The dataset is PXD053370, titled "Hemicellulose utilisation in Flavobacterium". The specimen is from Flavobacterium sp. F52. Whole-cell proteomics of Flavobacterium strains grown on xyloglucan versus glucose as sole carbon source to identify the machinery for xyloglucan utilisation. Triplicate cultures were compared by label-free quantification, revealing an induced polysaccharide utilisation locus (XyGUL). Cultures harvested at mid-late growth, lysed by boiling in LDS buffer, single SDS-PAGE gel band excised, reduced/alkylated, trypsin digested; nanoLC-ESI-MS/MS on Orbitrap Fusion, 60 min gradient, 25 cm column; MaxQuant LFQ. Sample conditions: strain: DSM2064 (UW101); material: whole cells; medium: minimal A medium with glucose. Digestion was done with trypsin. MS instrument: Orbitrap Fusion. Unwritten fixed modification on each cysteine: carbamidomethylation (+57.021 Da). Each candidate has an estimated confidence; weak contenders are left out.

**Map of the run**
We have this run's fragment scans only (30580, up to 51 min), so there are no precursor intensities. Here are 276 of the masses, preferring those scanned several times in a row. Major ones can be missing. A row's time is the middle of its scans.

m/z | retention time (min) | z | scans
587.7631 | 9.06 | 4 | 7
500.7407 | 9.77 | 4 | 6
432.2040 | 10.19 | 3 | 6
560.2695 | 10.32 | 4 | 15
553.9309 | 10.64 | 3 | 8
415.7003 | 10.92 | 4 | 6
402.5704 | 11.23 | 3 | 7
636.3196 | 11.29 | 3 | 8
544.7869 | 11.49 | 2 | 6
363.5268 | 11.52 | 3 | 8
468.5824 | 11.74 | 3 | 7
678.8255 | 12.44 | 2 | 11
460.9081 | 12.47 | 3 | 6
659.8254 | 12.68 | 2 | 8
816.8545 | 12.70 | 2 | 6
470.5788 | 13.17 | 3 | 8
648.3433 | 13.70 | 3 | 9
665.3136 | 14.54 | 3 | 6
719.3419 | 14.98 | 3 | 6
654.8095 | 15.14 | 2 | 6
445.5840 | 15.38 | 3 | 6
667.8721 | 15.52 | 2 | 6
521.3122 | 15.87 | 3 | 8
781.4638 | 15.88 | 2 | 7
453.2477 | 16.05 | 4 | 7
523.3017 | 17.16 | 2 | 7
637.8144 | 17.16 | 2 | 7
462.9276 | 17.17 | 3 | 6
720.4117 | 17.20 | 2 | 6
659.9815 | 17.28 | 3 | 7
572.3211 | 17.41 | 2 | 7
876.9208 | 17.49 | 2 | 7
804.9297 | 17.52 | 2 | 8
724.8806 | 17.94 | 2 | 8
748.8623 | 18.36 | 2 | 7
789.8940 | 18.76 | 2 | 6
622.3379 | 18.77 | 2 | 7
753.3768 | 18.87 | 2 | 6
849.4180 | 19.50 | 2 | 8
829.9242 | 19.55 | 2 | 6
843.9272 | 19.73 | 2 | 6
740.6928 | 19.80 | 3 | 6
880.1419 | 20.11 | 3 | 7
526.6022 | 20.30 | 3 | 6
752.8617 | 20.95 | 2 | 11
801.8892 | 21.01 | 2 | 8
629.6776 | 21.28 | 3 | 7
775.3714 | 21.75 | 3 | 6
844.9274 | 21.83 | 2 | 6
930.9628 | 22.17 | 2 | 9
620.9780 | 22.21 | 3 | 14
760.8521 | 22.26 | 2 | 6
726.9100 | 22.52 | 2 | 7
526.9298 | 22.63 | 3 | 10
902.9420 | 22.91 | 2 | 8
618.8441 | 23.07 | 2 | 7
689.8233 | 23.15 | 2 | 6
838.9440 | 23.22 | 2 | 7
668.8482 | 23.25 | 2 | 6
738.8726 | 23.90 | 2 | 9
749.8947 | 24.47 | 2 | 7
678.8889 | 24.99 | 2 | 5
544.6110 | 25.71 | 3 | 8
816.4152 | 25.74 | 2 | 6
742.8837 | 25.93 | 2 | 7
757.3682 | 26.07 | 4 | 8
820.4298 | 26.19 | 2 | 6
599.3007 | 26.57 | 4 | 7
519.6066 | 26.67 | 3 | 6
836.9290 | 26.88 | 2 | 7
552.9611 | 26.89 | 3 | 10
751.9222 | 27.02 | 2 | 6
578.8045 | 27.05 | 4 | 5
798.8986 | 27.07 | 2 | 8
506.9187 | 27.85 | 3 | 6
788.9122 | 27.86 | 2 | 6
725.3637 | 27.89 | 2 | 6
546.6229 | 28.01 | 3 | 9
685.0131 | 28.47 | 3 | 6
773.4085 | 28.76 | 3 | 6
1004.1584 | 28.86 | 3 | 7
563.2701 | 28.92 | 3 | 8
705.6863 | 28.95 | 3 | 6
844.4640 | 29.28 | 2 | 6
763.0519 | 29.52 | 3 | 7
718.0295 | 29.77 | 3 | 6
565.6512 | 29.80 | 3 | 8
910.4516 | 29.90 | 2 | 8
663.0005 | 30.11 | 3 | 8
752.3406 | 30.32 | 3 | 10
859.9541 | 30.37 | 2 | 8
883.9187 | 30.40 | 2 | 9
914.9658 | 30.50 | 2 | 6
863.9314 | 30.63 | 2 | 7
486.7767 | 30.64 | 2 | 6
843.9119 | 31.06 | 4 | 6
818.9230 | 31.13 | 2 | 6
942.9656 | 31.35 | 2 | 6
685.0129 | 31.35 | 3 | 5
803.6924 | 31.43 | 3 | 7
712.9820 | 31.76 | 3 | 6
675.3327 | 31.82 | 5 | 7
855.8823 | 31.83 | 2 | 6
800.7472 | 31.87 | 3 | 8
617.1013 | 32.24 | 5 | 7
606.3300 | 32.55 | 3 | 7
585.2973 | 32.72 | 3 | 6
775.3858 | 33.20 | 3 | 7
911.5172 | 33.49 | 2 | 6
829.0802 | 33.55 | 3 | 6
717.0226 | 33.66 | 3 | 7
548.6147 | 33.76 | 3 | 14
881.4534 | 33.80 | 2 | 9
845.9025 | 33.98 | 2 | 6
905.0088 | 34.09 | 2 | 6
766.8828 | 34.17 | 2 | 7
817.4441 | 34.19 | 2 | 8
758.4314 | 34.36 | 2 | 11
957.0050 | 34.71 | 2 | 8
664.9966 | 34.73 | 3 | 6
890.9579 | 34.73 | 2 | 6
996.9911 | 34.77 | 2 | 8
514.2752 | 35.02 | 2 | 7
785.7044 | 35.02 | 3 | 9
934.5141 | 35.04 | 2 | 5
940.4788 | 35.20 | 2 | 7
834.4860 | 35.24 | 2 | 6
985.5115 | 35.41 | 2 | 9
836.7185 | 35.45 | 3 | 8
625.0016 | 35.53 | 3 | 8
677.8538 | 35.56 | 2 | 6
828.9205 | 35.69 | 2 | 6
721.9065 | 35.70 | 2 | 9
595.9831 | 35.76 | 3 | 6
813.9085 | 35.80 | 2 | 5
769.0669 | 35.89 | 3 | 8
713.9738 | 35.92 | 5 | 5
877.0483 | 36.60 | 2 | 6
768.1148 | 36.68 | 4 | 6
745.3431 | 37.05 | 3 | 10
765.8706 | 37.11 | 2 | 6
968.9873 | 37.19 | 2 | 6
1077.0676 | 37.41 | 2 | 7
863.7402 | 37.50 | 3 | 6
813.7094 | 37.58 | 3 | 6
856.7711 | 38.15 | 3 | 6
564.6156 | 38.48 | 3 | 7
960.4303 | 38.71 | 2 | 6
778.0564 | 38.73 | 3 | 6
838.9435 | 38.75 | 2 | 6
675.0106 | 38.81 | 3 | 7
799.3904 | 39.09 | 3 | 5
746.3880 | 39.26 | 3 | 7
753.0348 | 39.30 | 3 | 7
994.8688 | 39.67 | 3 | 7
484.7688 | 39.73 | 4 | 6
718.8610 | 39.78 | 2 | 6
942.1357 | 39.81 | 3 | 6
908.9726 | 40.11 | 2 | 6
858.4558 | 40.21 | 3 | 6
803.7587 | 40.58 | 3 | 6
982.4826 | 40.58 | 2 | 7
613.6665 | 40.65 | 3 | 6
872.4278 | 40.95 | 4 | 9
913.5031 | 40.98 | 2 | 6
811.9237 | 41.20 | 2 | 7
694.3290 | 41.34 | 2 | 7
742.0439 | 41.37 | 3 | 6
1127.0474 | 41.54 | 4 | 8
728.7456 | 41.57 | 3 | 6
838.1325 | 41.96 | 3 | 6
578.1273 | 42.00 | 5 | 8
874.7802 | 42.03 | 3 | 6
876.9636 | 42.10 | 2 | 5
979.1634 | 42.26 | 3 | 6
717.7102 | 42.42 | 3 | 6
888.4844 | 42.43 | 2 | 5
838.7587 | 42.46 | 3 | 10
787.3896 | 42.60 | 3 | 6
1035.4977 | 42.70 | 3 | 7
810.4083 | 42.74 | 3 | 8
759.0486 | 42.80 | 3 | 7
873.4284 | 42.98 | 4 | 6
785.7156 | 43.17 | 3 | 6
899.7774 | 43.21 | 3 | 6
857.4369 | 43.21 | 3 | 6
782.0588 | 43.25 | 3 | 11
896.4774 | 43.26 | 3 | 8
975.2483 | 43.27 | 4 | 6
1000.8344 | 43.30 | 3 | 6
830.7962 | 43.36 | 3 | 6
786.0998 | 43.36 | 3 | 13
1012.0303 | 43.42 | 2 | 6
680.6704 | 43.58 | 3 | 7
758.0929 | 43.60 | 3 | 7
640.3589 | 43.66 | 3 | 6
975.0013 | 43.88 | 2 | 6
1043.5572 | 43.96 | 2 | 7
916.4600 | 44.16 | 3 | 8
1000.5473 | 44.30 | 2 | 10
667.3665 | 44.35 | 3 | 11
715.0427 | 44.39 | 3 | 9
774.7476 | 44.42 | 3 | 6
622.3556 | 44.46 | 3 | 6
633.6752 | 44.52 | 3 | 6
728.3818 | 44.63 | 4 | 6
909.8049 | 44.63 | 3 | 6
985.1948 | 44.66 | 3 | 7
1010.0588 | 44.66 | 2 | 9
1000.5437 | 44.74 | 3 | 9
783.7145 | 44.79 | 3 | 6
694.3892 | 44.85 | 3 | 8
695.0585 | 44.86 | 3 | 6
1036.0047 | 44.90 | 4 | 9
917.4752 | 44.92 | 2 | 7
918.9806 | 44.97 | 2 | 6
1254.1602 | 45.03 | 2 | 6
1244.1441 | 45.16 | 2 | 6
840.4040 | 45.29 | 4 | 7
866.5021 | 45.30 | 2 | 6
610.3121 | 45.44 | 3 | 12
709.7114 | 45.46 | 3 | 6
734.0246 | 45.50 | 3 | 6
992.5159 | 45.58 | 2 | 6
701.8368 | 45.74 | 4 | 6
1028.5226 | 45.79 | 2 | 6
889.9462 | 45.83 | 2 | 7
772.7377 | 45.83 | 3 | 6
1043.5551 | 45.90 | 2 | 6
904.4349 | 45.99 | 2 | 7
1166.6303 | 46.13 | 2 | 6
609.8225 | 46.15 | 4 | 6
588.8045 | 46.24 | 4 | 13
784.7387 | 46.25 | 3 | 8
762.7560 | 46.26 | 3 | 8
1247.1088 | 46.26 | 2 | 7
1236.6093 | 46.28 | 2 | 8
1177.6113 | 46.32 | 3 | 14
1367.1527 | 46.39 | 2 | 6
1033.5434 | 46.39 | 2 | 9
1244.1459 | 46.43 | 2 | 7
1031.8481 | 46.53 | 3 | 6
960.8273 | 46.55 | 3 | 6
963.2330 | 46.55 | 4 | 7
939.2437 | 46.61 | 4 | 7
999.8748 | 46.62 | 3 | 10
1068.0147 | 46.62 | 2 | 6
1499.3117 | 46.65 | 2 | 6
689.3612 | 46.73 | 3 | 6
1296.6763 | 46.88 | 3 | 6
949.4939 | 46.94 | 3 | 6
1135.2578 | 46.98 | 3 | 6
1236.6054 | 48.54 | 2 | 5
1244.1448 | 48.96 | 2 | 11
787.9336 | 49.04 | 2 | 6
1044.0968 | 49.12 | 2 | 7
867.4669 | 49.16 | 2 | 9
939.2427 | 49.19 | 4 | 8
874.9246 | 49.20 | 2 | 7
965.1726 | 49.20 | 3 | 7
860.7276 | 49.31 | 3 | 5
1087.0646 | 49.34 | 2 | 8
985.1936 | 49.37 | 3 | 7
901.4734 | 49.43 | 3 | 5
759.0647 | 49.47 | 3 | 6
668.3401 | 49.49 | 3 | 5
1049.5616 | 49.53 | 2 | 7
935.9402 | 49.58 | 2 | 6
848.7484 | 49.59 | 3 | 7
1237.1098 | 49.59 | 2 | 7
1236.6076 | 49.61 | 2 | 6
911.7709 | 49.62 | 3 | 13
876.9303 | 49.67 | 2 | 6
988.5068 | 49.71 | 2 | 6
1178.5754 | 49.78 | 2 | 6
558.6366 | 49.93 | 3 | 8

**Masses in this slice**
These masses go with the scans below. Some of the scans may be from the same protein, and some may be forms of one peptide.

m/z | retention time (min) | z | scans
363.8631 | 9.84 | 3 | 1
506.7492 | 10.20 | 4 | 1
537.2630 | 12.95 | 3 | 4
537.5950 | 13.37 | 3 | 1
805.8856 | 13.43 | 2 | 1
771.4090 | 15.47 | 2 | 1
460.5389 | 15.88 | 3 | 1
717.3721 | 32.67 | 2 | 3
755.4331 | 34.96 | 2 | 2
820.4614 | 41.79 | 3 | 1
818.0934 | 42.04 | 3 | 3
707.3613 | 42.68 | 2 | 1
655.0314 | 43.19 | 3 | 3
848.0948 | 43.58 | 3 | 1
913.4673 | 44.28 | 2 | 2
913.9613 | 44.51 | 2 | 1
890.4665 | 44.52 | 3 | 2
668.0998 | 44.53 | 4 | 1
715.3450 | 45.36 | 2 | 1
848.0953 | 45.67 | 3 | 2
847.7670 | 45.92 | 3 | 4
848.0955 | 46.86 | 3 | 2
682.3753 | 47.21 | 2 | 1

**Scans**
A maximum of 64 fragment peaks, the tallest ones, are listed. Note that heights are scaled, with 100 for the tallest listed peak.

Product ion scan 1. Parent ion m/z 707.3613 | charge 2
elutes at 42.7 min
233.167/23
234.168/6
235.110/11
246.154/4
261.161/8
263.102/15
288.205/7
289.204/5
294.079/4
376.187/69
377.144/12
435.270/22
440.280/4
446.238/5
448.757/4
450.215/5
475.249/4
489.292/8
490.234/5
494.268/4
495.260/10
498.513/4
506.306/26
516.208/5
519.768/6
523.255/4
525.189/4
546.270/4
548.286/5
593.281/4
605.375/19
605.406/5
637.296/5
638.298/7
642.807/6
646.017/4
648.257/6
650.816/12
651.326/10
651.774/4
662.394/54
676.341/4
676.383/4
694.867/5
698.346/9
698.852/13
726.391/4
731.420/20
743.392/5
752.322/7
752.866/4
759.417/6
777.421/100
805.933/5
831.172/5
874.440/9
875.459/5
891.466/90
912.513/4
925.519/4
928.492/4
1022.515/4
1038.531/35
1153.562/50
Top hit: LFDFNDGVAFIR (0.99)
Protein: KWG Leptospira (BB050_01501, A0AAC9GHT4, Flavobacterium anhuiense)
Annotated peaks: y2 at 288.205, y3 at 435.270, y4 at 506.306, y5 at 605.375, y6 at 662.394, y7 at 777.421, y8 at 891.466, y8++ at 446.238, y9 at 1038.531, y9++ at 519.768, y10 at 1153.562, y11++ at 650.816, b2 at 261.161, b3 at 376.187, b4 at 523.255, b5 at 637.296, b6 at 752.322, y7-H2O at 759.417, y8-NH3 at 874.440, a2 at 233.167, a4 at 495.260, precursor-H2O++ at 698.346, precursor-NH3++ at 698.852, int(FD) at 263.102, int(DFN) at 377.144

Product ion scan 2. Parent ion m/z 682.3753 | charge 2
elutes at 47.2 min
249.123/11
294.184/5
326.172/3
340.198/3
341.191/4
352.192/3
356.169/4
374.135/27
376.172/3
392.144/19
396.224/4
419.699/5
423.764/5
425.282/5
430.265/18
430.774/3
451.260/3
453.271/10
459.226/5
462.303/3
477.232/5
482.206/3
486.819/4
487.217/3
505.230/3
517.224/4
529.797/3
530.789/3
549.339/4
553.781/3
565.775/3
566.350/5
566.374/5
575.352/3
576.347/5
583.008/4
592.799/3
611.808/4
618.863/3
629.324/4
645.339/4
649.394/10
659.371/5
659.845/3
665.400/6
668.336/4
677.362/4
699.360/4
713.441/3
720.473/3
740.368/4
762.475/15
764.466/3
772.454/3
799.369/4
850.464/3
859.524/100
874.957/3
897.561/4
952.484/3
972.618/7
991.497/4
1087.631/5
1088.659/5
Top hit: EFDLPLELLFK (0.99)
Annotated peaks: y2 at 294.184, y5 at 649.394, y6 at 762.475, y7 at 859.524, y7++ at 430.265, y8 at 972.618, y8++ at 486.819, y9 at 1087.631, b3 at 392.144, b4 at 505.230, b3-H2O at 374.135, b4-H2O at 487.217, a2 at 249.123, a4 at 477.232, int(DLP) at 326.172, int(LPLE) at 453.271

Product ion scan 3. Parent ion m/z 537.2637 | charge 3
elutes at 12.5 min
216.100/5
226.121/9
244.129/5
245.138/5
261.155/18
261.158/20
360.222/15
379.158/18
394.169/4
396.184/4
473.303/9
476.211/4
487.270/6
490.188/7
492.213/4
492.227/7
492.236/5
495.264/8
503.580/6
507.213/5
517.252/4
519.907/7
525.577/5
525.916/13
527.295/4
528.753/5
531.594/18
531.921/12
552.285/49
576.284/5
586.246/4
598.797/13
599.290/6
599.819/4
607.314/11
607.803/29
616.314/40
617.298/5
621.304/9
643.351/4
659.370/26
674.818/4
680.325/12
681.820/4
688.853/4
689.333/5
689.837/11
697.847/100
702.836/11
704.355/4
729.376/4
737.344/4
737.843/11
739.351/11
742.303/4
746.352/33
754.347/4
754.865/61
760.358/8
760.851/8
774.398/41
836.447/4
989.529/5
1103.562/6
Top hit: TNYQNSKDGEIVNK (0.99)
Protein: Uncharacterized protein (NU08_0767, A0A444W259, Flavobacterium anhuiense)
Annotated peaks: y2 at 261.155, y3 at 360.222, y4 at 473.303, y6 at 659.370, y7 at 774.398, y9 at 989.529, y9++ at 495.264, y10 at 1103.562, y10++ at 552.285, y11++ at 616.314, y12++ at 697.847, y13++ at 754.865, y13+++ at 503.580, b2 at 216.100, b3 at 379.158, b4 at 507.213, b8++ at 476.211, y2-NH3 at 244.129, y11-H2O++ at 607.314, y11-NH3++ at 607.803, y12-NH3++ at 689.333, y13-NH3++ at 746.352, b4-NH3 at 490.188, precursor-NH3+++ at 531.594

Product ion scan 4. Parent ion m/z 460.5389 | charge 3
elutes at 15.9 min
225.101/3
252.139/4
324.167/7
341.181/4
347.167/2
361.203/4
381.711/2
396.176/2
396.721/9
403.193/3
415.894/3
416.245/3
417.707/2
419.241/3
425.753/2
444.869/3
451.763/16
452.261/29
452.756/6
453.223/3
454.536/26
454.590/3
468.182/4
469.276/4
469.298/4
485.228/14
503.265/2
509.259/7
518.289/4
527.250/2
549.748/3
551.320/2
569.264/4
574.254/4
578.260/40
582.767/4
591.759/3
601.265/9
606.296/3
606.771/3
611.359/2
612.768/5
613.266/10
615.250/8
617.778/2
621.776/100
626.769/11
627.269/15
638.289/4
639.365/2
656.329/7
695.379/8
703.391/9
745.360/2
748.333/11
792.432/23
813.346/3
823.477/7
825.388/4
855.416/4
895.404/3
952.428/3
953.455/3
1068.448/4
Top hit: HSGEGFFDRGDR (0.99)
Annotated peaks: y3 at 347.167, y4 at 503.265, y4++ at 252.139, y8++ at 485.228, y9++ at 549.748, y10++ at 578.260, y11++ at 621.776, b2 at 225.101, b5 at 468.182, b6 at 615.250, y5-NH3 at 601.265, y6-NH3 at 748.333, y7-NH3 at 895.404, y8-NH3 at 952.428, y11-H2O++ at 612.768, y11-NH3++ at 613.266, precursor-H2O+++ at 454.536

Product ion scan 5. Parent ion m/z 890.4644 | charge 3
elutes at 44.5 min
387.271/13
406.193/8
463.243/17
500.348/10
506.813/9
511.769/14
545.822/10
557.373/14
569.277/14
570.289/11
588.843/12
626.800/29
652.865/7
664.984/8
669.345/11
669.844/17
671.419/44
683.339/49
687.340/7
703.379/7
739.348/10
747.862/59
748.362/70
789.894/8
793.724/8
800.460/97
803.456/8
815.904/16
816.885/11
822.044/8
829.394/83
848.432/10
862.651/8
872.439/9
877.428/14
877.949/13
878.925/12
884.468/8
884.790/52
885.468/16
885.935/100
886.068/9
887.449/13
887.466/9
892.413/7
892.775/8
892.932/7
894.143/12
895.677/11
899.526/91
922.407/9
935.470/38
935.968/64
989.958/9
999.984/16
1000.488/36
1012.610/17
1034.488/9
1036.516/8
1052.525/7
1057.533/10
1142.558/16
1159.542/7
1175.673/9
Top hit: KSTNHQNLVDDIEYLVENGIIVR (0.99)
Protein: Uncharacterized protein (NU08_0767, A0A444W259, Flavobacterium anhuiense)
Annotated peaks: y3 at 387.271, y4 at 500.348, y5 at 557.373, y6 at 671.419, y7 at 800.460, y8 at 899.526, y9 at 1012.610, y9++ at 506.813, y10 at 1175.673, y11++ at 652.865, b9++ at 511.769, b10++ at 569.277, b11++ at 626.800, b12++ at 683.339, b13++ at 747.862, b14++ at 829.394, b15++ at 885.935, b16++ at 935.470, b17++ at 999.984, b13-NH3++ at 739.348, b15-NH3++ at 877.428, precursor-H2O+++ at 884.468, precursor-NH3+++ at 884.790, int(IEY) at 406.193, b13++ isotope at 748.362, b16++ isotope at 935.968, b17++ isotope at 1000.488

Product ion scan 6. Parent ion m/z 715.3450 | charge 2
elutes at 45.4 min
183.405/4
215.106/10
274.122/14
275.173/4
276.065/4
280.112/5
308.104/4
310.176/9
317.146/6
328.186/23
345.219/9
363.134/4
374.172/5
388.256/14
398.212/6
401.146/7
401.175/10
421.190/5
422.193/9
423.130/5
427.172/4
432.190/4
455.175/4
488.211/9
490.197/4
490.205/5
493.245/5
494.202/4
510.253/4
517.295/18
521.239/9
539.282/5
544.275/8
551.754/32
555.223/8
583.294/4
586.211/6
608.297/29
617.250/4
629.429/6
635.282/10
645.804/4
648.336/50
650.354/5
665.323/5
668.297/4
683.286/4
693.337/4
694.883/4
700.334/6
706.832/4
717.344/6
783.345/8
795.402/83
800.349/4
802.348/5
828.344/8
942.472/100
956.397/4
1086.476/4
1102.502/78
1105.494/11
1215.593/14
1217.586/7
Top hit: DVLCFFMELQK (0.99)
Annotated peaks: y2 at 275.173, y3 at 388.256, y4 at 517.295, y5 at 648.336, y6 at 795.402, y6++ at 398.212, y7 at 942.472, y8 at 1102.502, y8++ at 551.754, y9 at 1215.593, y9++ at 608.297, b2 at 215.106, b3 at 328.186, b4 at 488.211, b5 at 635.282, b3-H2O at 310.176, precursor-NH3++ at 706.832, int(LC) at 274.122, int(CF-CO) at 280.112, int(CF) at 308.104, int(MEL) at 374.172, int(LCF) at 421.190, int(CFF) at 455.175, int(FMEL) at 521.239, int(FFME) at 555.223, int(CFFM) at 586.211

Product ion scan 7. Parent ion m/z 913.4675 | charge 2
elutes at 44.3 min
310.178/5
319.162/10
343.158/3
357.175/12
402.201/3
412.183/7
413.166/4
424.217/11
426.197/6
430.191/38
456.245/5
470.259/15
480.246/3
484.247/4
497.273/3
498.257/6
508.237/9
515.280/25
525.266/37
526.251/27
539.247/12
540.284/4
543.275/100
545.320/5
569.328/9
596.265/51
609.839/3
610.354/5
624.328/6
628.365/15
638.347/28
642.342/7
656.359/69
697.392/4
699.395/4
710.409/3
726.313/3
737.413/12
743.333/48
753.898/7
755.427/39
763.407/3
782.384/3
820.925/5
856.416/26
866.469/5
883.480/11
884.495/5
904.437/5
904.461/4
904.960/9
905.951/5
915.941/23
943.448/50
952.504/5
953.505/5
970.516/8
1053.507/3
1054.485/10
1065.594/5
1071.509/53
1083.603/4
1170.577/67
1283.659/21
Top hit: SVDQLIVQSLFGDNYK (0.99)
Protein: Uncharacterized protein (NU08_0767, A0A444W259, Flavobacterium anhuiense)
Annotated peaks: y2 at 310.178, y3 at 424.217, y4 at 539.247, y5 at 596.265, y6 at 743.333, y7 at 856.416, y8 at 943.448, y9 at 1071.509, y10 at 1170.577, y11 at 1283.659, b4 at 430.191, b5 at 543.275, b6 at 656.359, b7 at 755.427, b8 at 883.480, b9 at 970.516, b10 at 1083.603, y6-NH3 at 726.313, y9-NH3 at 1054.485, y13-H2O++ at 753.898, b4-H2O at 412.183, b4-NH3 at 413.166, b5-H2O at 525.266, b5-NH3 at 526.251, b6-H2O at 638.347, b7-H2O at 737.413, b9-H2O at 952.504, b10-H2O at 1065.594, a5 at 515.280, a6 at 628.365, precursor-H2O++ at 904.461, precursor-NH3++ at 904.960, int(VDQ) at 343.158, int(DQL) at 357.175, int(VDQL) at 456.245, int(DQLI) at 470.259, b9-H2O isotope at 953.505

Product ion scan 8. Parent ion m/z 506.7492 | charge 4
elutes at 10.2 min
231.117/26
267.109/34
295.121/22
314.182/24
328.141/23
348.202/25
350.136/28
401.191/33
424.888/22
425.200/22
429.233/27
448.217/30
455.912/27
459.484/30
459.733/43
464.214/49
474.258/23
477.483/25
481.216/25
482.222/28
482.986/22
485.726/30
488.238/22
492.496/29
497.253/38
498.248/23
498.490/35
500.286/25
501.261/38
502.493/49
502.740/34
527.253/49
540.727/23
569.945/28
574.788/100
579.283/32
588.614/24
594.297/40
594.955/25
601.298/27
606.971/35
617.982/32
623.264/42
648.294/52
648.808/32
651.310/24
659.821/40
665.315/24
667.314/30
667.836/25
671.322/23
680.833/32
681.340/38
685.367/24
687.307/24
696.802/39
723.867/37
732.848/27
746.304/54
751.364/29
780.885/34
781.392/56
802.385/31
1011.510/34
Top hit: GDKYNANIHPIHHHENK (0.99)
Annotated peaks: y4 at 527.253, y6++ at 401.191, y8 at 1011.510, y9++ at 574.788, y12++ at 723.867, y13++ at 780.885, y15+++ at 617.982, y16++++ at 492.496, b4 at 464.214, b12++ at 680.833, b15+++ at 588.614, y8-H2O++ at 497.253, b7-NH3 at 746.304, precursor-NH3++++ at 502.493, int(IHP) at 348.202, int(PIHHHE) at 751.364, precursor-NH3++++ isotope at 502.740, b12++ isotope at 681.340, y13++ isotope at 781.392

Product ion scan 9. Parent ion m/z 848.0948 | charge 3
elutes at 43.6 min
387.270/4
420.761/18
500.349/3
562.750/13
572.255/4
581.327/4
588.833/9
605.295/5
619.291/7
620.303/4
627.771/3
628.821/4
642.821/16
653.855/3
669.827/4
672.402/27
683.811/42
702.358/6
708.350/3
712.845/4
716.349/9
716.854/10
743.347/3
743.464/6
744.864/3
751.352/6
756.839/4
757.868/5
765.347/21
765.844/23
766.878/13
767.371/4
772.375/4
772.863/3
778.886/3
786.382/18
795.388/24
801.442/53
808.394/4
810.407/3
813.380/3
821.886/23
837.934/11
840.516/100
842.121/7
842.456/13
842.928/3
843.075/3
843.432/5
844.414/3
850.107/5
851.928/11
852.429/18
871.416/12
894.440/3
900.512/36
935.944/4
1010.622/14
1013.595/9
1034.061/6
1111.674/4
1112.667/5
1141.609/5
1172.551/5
Top hit: STNHQNLVDDIEYLVEN[+0.9840]GIIVR (0.95)
Protein: Uncharacterized protein (NU08_0767, A0A444W259, Flavobacterium anhuiense)
Annotated peaks: y3 at 387.270, y4 at 500.349, y6 at 672.402, y7 at 801.442, y8 at 900.512, y9 at 1013.595, y10++ at 588.833, b8 at 894.440, b10++ at 562.750, b11++ at 619.291, b12++ at 683.811, b13++ at 765.347, b14++ at 821.886, b15++ at 871.416, b16++ at 935.944, b14-NH3++ at 813.380, b13++ isotope at 765.844

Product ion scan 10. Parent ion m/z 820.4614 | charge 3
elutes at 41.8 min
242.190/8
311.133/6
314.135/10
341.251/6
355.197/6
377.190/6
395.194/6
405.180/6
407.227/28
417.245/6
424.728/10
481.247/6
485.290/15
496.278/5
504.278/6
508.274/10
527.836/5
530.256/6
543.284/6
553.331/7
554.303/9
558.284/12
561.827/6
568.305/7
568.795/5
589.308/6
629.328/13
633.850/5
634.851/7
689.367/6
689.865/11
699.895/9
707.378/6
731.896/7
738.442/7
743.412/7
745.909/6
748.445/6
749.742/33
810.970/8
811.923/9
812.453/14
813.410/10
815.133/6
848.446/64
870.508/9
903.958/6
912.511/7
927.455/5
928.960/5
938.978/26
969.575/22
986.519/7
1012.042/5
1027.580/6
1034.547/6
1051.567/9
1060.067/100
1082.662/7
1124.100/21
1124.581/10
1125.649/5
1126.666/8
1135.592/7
Top hit: VLKPN[+0.9840]GIFVILETSVPDKTPYK (0.95)
Annotated peaks: y3 at 407.227, y4 at 508.274, y7 at 848.446, y7++ at 424.728, y9 at 1034.547, y10 at 1135.592, y10++ at 568.305, y12++ at 689.367, y13++ at 745.909, y19++ at 1060.067, y20++ at 1124.100, y20+++ at 749.742, b3 at 341.251, b5 at 553.331, b8 at 870.508, b9 at 969.575, b9++ at 485.290, b10 at 1082.662, b17++ at 912.511, y19-NH3++ at 1051.567, int(GIFV) at 417.245, int(PN[+0.9840]GIF) at 530.256, int(PN[+0.9840]GIFV) at 629.328

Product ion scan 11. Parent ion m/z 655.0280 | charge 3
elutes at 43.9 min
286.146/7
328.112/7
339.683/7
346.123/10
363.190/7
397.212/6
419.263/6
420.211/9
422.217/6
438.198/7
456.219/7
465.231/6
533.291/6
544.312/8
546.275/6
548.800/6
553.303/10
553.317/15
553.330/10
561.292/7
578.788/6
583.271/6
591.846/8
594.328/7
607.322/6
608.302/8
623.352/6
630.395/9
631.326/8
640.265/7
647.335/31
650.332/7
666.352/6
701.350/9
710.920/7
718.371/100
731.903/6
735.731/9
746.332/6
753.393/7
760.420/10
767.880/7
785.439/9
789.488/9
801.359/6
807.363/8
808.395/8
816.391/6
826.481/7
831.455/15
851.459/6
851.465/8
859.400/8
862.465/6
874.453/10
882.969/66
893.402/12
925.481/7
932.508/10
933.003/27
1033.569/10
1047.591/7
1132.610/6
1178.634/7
Top hit: VVDETKLFSLLANIGDTK (0.99)
Annotated peaks: y3 at 363.190, y4 at 420.211, y5 at 533.291, y6 at 647.335, y7 at 718.371, y8 at 831.455, y11 at 1178.634, y16++ at 882.969, b7 at 785.439, b8 at 932.508, b11++ at 623.352, y7-NH3 at 701.350, y16-NH3++ at 874.453, int(DET-H2O) at 328.112, int(DET) at 346.123

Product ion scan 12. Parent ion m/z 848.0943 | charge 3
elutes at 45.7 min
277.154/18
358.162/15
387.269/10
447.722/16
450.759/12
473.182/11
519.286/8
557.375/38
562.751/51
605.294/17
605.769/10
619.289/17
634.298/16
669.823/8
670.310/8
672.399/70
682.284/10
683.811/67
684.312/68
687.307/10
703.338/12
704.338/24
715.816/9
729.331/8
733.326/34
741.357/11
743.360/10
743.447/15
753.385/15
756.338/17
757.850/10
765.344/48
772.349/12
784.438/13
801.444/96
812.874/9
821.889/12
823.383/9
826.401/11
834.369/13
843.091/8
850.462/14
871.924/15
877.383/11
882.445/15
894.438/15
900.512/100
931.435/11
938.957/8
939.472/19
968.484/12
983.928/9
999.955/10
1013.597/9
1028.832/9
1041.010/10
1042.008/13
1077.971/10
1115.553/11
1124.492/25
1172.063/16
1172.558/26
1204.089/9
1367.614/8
The same precursor as scan 9, but 2 min later. The peaks in common include that scan's b12++, b13++, b14++, y3, y6, y7, y8 and y9.
Top hit: STNHQNLVDDIEYLVEN[+0.9840]GIIVR (0.99)
Protein: Uncharacterized protein (NU08_0767, A0A444W259, Flavobacterium anhuiense)
Annotated peaks: y3 at 387.269, y5 at 557.375, y6 at 672.399, y7 at 801.444, y8 at 900.512, y8++ at 450.759, y9 at 1013.597, b6 at 682.284, b8 at 894.438, b8++ at 447.722, b10 at 1124.492, b10++ at 562.751, b11++ at 619.289, b12++ at 683.811, b13++ at 765.344, b14++ at 821.889, b13-H2O++ at 756.338, b14-H2O++ at 812.874, int(YL) at 277.154, int(DIE) at 358.162, b12++ isotope at 684.312

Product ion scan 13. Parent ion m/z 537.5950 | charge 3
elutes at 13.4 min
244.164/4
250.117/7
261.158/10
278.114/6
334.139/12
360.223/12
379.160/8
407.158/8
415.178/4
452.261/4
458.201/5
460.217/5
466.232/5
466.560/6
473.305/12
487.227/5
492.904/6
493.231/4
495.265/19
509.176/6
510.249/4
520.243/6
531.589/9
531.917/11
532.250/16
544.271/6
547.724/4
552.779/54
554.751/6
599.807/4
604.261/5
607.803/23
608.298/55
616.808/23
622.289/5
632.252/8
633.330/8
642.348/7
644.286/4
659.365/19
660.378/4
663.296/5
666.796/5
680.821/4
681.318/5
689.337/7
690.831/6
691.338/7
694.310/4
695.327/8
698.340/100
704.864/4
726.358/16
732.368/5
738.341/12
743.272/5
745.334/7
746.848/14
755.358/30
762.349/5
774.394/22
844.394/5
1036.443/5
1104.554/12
Compared with scan 3, the neutral mass is about 0.99 Da heavier. Shared peaks include scan 3's b3, y2, y3, y4, y6, y7 and y9++. Moved by the same mass, divided by the ion's charge: scan 3's y10 to 1104.554, y10++ to 552.779, y11++ to 616.808, y12++ to 698.340, y13++ to 755.358.
Top hit: TNYQN[+0.9840]SKDGEIVNK (0.99)
Protein: Uncharacterized protein (NU08_0767, A0A444W259, Flavobacterium anhuiense)
Annotated peaks: y2 at 261.158, y3 at 360.223, y4 at 473.305, y6 at 659.365, y7 at 774.394, y9++ at 495.265, y10 at 1104.554, y10++ at 552.779, y11++ at 616.808, y12++ at 698.340, y13++ at 755.358, b3 at 379.160, y6-NH3 at 642.348, y10-NH3++ at 544.271, y11-H2O++ at 607.803, y11-NH3++ at 608.298, y12-H2O++ at 689.337, y13-NH3++ at 746.848, b12-H2O++ at 666.796, precursor-H2O+++ at 531.589, precursor-NH3+++ at 531.917, int(NY-CO) at 250.117, int(NY) at 278.114, int(YQN[+0.9840]) at 407.158, int(DGEI) at 415.178, precursor-NH3+++ isotope at 532.250

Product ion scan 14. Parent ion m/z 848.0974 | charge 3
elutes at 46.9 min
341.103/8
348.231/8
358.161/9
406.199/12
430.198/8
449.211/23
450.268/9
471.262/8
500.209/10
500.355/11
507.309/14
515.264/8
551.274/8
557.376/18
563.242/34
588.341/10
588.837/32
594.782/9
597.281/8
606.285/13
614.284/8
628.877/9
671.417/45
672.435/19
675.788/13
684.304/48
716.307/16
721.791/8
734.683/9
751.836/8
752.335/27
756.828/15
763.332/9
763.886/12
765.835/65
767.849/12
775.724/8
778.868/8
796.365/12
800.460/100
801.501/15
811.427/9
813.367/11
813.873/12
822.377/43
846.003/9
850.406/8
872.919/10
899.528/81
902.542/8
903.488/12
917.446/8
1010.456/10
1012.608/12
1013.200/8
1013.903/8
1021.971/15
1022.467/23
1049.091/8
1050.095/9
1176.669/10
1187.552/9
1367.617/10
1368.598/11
Top hit: STNHQN[+0.9840]LVDDIEYLVENGIIVR (0.45); else STN[+0.9840]HQNLVDDIEYLVENGIIVR (0.35); else STNHQ[+0.9840]NLVDDIEYLVENGIIVR (0.05)
The doubt is over which residue is modified.
Protein: Uncharacterized protein (NU08_0767, A0A444W259, Flavobacterium anhuiense)
Annotated peaks (first sequence): y4 at 500.355, y5 at 557.376, y6 at 671.417, y7 at 800.460, y8 at 899.528, y8++ at 450.268, y9 at 1012.608, y10++ at 588.341, b7 at 796.365, b9 at 1010.456, b10++ at 563.242, b12 at 1367.617, b12++ at 684.304, b13++ at 765.835, b14++ at 822.377, b18++ at 1021.971, b12-NH3++ at 675.788, b13-H2O++ at 756.828, b14-H2O++ at 813.367, b14-NH3++ at 813.873, int(DIE) at 358.161, int(IEY) at 406.199, b18++ isotope at 1022.467

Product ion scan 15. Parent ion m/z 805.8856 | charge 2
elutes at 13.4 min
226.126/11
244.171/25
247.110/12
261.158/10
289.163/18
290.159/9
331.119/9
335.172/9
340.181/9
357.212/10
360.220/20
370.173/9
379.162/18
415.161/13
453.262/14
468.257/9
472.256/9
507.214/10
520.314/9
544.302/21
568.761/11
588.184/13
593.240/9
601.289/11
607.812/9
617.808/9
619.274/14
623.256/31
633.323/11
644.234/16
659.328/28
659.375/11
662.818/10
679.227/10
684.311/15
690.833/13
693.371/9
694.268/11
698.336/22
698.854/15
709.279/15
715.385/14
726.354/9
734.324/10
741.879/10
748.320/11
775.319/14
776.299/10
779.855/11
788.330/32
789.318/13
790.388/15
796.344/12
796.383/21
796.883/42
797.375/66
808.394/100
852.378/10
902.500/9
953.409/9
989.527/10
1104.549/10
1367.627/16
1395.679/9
Same neutral mass as scan 13, at another charge and at about the same time. The peaks in common include scan 13's b3, y2, y3, y6, y10 and y12++.
Top hit: TNYQN[+0.9840]SKDGEIVNK (0.98)
Protein: Uncharacterized protein (NU08_0767, A0A444W259, Flavobacterium anhuiense)
Annotated peaks: y2 at 261.158, y3 at 360.220, y6 at 659.375, y8 at 902.500, y9 at 989.527, y10 at 1104.549, y12 at 1395.679, y12++ at 698.336, b3 at 379.162, b4 at 507.214, b6 at 709.279, y11-H2O++ at 607.812, precursor-H2O++ at 796.883, precursor-NH3++ at 797.375

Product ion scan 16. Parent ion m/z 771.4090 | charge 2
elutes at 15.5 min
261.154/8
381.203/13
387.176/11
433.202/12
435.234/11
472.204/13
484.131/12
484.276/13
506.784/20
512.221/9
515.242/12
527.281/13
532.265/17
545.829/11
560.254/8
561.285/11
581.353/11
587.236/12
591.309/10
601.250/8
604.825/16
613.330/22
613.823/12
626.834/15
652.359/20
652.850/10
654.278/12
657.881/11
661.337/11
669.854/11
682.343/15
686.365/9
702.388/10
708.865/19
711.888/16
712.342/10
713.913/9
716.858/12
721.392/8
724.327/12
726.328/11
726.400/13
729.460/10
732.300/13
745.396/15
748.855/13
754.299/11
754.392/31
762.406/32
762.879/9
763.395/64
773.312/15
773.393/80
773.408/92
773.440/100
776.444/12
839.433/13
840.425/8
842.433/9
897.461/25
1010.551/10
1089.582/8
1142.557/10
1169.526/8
Top hit: THTLHLGHIVDNGK (0.99)
Annotated peaks: y4 at 433.202, y5 at 532.265, y8 at 839.433, y10 at 1089.582, y12++ at 652.359, b8 at 897.461, b9 at 1010.551, b12++ at 669.854, y5-NH3 at 515.242, y13-H2O++ at 711.888, b4-H2O at 435.234, b12-NH3++ at 661.337, precursor-H2O++ at 762.406

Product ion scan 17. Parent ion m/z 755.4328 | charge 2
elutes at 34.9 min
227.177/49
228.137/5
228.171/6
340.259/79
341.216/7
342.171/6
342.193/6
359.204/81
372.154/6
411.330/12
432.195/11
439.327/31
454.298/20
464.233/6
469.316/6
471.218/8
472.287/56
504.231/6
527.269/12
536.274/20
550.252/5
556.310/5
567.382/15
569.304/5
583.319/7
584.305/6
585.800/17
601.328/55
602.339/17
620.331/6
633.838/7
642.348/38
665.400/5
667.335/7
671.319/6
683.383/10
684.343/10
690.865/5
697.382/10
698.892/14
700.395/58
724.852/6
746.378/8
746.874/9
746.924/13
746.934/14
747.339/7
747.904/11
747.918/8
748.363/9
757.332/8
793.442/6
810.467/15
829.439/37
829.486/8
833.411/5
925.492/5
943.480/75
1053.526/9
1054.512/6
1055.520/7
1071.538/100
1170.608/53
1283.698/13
Top hit: IILVQNEVELPSR (0.99)
Annotated peaks: y3 at 359.204, y4 at 472.287, y5 at 601.328, y6 at 700.395, y7 at 829.439, y8 at 943.480, y9 at 1071.538, y9++ at 536.274, y10 at 1170.608, y10++ at 585.800, y11 at 1283.698, y11++ at 642.348, y12++ at 698.892, b2 at 227.177, b3 at 340.259, b4 at 439.327, b5 at 567.382, b7 at 810.467, y3-NH3 at 342.171, y5-H2O at 583.319, y5-NH3 at 584.305, y6-NH3++ at 342.193, y9-H2O at 1053.526, y9-NH3 at 1054.512, y9-H2O++ at 527.269, y11-NH3++ at 633.838, b7-NH3 at 793.442, a4 at 411.330, precursor-NH3++ at 746.924, int(LVQ) at 341.216, int(QNE) at 372.154, int(ILVQ) at 454.298, int(VQNE) at 471.218, y9-NH3 isotope at 1055.520

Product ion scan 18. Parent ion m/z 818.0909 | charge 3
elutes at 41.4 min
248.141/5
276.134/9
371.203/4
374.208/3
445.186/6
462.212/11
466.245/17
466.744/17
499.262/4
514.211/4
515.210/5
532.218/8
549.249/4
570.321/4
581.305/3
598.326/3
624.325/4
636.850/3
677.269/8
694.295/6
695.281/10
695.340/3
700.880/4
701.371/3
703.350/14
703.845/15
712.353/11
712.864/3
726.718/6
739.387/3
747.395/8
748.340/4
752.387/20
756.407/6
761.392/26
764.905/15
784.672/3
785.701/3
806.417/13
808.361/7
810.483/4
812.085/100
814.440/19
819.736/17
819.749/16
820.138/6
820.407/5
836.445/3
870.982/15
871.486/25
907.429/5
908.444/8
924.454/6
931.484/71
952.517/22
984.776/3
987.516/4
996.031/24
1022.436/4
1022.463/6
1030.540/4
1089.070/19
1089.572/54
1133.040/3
Top hit: QFWSYLVQQNKVPSPENFIK (0.99)
Annotated peaks: y6 at 747.395, y6++ at 374.208, y8 at 931.484, y8++ at 466.245, y9 at 1030.540, y11++ at 636.850, y12++ at 700.880, y13++ at 764.905, y14++ at 814.440, y15++ at 870.982, y16++ at 952.517, y17++ at 996.031, y18++ at 1089.070, b2 at 276.134, b3 at 462.212, b4 at 549.249, b7 at 924.454, b12++ at 761.392, y17-NH3++ at 987.516, b3-NH3 at 445.186, b4-NH3 at 532.218, b5-H2O at 694.295, b5-NH3 at 695.281, b6-NH3 at 808.361, b7-NH3 at 907.429, b11-NH3++ at 703.350, b12-H2O++ at 752.387, a2 at 248.141, precursor-H2O+++ at 812.085, int(QNK) at 371.203, int(QQNK) at 499.262, y8++ isotope at 466.744, y15++ isotope at 871.486

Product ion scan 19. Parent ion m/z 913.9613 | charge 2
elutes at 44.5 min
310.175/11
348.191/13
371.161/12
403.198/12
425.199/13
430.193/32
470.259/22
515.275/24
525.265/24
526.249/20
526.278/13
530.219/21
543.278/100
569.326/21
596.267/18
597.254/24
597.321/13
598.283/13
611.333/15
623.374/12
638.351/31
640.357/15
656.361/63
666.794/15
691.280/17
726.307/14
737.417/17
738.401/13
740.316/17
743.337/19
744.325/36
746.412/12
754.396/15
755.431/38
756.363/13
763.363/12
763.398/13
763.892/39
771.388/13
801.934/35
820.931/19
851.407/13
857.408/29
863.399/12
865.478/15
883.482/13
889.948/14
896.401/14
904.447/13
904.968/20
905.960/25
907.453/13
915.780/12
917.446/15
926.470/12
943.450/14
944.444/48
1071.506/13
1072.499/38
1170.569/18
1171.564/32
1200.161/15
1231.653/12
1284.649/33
Against scan 7, the neutral mass is about 0.99 Da heavier. Shared peaks include that scan's b4, b5, b6, b7, b8 and y2. Moved by the same mass: scan 7's y3 to 425.199, y5 to 597.254, y6 to 744.325, y7 to 857.408, y8 to 944.444.
Top hit: SVDQLIVQSLFGDN[+0.9840]YK (0.95)
Protein: Uncharacterized protein (NU08_0767, A0A444W259, Flavobacterium anhuiense)
Annotated peaks: y2 at 310.175, y3 at 425.199, y5 at 597.254, y6 at 744.325, y7 at 857.408, y8 at 944.444, y9 at 1072.499, y10 at 1171.564, y11 at 1284.649, y13++ at 763.398, b4 at 430.193, b5 at 543.278, b6 at 656.361, b7 at 755.431, b8 at 883.482, y6-H2O at 726.307, y13-H2O++ at 754.396, b5-H2O at 525.265, b5-NH3 at 526.249, b6-H2O at 638.351, b7-H2O at 737.417, b7-NH3 at 738.401, b8-H2O at 865.478, precursor-H2O++ at 904.968, int(SLF) at 348.191, int(DQLI) at 470.259

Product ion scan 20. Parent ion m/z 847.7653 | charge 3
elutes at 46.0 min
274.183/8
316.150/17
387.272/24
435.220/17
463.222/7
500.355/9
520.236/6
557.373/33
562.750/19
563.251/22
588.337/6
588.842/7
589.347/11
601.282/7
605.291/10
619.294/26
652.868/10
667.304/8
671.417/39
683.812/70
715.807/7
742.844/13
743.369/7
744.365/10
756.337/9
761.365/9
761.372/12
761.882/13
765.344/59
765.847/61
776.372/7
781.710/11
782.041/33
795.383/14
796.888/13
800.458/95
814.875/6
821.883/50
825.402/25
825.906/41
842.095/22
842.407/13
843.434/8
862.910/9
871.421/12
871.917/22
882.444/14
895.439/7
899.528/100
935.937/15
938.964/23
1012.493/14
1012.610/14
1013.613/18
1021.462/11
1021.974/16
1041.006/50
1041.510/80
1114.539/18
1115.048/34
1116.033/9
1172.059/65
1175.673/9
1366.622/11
Against scan 12, the neutral mass is about 0.99 Da lighter. Shared peaks include that scan's b10++, b11++, b12++, b13++, b14++, y3 and y5. Shifted by that mass: scan 12's y6 to 671.417, y7 to 800.458, y8 to 899.528, y9 to 1012.610.
Top hit: STNHQNLVDDIEYLVENGIIVR (0.99)
Protein: Uncharacterized protein (NU08_0767, A0A444W259, Flavobacterium anhuiense)
Annotated peaks: y2 at 274.183, y3 at 387.272, y4 at 500.355, y5 at 557.373, y6 at 671.417, y7 at 800.458, y8 at 899.528, y9 at 1012.610, y10 at 1175.673, y10++ at 588.337, y11++ at 652.868, b7 at 795.383, b10++ at 562.750, b11++ at 619.294, b12 at 1366.622, b12++ at 683.812, b13++ at 765.344, b14++ at 821.883, b15++ at 871.421, b16++ at 935.937, b18++ at 1021.462, b13-H2O++ at 756.337, b15-NH3++ at 862.910, precursor-NH3+++ at 842.095, b10++ isotope at 563.251, y10++ isotope at 588.842, b13++ isotope at 765.847, b15++ isotope at 871.917, y9 isotope at 1013.613

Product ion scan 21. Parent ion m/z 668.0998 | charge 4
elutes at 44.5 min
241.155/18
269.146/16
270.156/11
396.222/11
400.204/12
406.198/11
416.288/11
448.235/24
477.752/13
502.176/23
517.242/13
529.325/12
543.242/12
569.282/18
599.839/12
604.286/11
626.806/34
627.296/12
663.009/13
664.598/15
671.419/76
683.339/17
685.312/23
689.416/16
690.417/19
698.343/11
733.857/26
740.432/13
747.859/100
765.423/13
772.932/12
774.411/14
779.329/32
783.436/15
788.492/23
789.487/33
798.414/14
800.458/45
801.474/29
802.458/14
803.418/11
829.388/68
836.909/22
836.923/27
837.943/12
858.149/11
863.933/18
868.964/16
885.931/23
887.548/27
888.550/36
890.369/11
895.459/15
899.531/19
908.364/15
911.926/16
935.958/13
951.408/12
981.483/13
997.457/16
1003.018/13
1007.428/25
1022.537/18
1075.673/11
Same neutral mass as scan 5, at another charge and at about the same time. The peaks in common include scan 5's b11++, b12++, b13++, b14++, b15++, y6, y7 and y8.
Top hit: KSTNHQNLVDDIEYLVENGIIVR (0.90)
Protein: Uncharacterized protein (NU08_0767, A0A444W259, Flavobacterium anhuiense)
Annotated peaks: y6 at 671.419, y7 at 800.458, y8 at 899.531, b9 at 1022.537, b10++ at 569.282, b11++ at 626.806, b12++ at 683.339, b13++ at 747.859, b14++ at 829.388, b15++ at 885.931, y7-NH3 at 783.436, int(IEY) at 406.198
Looks chimeric with: LAGDAQELESVVVTTALGVK/3 at m/z 667.37, with y4 at 416.288, b7 at 685.312, y7 at 689.416, y9 at 887.548

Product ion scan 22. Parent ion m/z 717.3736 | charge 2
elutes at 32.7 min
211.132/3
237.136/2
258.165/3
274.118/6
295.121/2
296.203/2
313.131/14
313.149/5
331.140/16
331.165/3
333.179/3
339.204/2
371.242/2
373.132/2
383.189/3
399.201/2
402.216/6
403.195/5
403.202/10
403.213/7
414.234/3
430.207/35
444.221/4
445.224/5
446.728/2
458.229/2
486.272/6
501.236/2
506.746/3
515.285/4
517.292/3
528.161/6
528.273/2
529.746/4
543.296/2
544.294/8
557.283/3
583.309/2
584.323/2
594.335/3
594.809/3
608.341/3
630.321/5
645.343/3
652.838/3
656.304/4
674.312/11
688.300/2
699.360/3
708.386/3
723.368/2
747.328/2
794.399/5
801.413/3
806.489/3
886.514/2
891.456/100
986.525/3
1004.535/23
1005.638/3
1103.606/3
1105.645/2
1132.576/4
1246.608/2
Top hit: GSWVIPADFKDAK (0.99)
Protein: KWG Leptospira (BB050_01501, A0AAC9GHT4, Flavobacterium anhuiense)
Annotated peaks: y3 at 333.179, y5 at 608.341, y6 at 723.368, y7 at 794.399, y8 at 891.456, y9 at 1004.535, y10 at 1103.606, y11++ at 645.343, b3 at 331.140, b4 at 430.207, b5 at 543.296, y9-H2O at 986.525, b3-H2O at 313.131, a4 at 402.216, int(SW) at 274.118, int(SWVI) at 486.272, int(PADFKD) at 674.312

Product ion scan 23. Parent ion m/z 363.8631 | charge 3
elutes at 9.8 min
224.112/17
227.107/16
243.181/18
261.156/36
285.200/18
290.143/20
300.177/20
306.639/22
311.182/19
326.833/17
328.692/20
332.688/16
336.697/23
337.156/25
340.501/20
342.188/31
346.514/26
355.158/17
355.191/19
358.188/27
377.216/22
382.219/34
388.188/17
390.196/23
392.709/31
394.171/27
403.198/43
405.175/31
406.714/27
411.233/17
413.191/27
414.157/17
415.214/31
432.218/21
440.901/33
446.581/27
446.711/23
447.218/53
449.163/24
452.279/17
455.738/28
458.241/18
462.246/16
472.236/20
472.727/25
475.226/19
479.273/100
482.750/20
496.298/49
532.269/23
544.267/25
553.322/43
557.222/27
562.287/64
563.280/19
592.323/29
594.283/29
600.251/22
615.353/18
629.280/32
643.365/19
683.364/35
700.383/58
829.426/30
Top hit: RKPNFGENK (0.99)
Protein: 1,4-dihydroxy-2-naphthoyl-CoA synthase (menB, A0A444VYV8, Flavobacterium anhuiense)
Annotated peaks: y2 at 261.156, y3 at 390.196, y4 at 447.218, y4++ at 224.112, y5 at 594.283, y7++ at 403.198, b2 at 285.200, b4 at 496.298, b5 at 643.365, b6 at 700.383, b7 at 829.426, b7++ at 415.214, b8++ at 472.236, y8-H2O++ at 458.241, b4-NH3 at 479.273, b6-NH3 at 683.364, b6-NH3++ at 342.188, precursor-NH3+++ at 358.188

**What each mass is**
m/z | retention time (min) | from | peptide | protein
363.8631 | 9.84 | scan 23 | RKPNFGENK | menB
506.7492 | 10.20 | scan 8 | GDKYNANIHPIHHHENK | -
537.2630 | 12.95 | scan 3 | TNYQNSKDGEIVNK | Uncharacterized protein (A0A444W259)
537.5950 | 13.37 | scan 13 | TNYQN[+0.9840]SKDGEIVNK | Uncharacterized protein (A0A444W259)
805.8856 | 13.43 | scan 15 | TNYQN[+0.9840]SKDGEIVNK | Uncharacterized protein (A0A444W259)
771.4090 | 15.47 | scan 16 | THTLHLGHIVDNGK | -
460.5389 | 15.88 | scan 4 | HSGEGFFDRGDR | -
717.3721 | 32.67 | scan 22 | GSWVIPADFKDAK | KWG Leptospira (A0AAC9GHT4)
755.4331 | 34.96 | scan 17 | IILVQNEVELPSR | -
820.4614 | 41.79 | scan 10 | VLKPN[+0.9840]GIFVILETSVPDKTPYK | -
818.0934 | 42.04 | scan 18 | QFWSYLVQQNKVPSPENFIK | -
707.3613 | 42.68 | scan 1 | LFDFNDGVAFIR | KWG Leptospira (A0AAC9GHT4)
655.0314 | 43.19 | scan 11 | VVDETKLFSLLANIGDTK | -
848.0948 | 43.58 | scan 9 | STNHQNLVDDIEYLVEN[+0.9840]GIIVR | Uncharacterized protein (A0A444W259)
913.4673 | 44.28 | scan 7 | SVDQLIVQSLFGDNYK | Uncharacterized protein (A0A444W259)
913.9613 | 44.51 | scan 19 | SVDQLIVQSLFGDN[+0.9840]YK | Uncharacterized protein (A0A444W259)
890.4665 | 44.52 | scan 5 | KSTNHQNLVDDIEYLVENGIIVR | Uncharacterized protein (A0A444W259)
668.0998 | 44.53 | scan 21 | KSTNHQNLVDDIEYLVENGIIVR | Uncharacterized protein (A0A444W259)
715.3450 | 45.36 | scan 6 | DVLCFFMELQK | -
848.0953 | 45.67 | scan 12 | STNHQNLVDDIEYLVEN[+0.9840]GIIVR | Uncharacterized protein (A0A444W259)
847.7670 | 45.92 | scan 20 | STNHQNLVDDIEYLVENGIIVR | Uncharacterized protein (A0A444W259)
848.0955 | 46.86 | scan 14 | STNHQN[+0.9840]LVDDIEYLVENGIIVR (site uncertain) | Uncharacterized protein (A0A444W259)
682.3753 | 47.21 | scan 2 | EFDLPLELLFK | -

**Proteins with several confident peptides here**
- Scans 1 and 22: 2 peptides of KWG Leptospira (BB050_01501, A0AAC9GHT4, Flavobacterium anhuiense). These scans cover residues 71-83 and 116-127 of its 403 residues.
- Scans 3, 5, 7, 9, 12, 13, 14, 15, 19, 20 and 21: 4 peptides of Uncharacterized protein (NU08_0767, A0A444W259, Flavobacterium anhuiense). These scans cover residues 33-46, 134-156 and 201-216 of its 285 residues.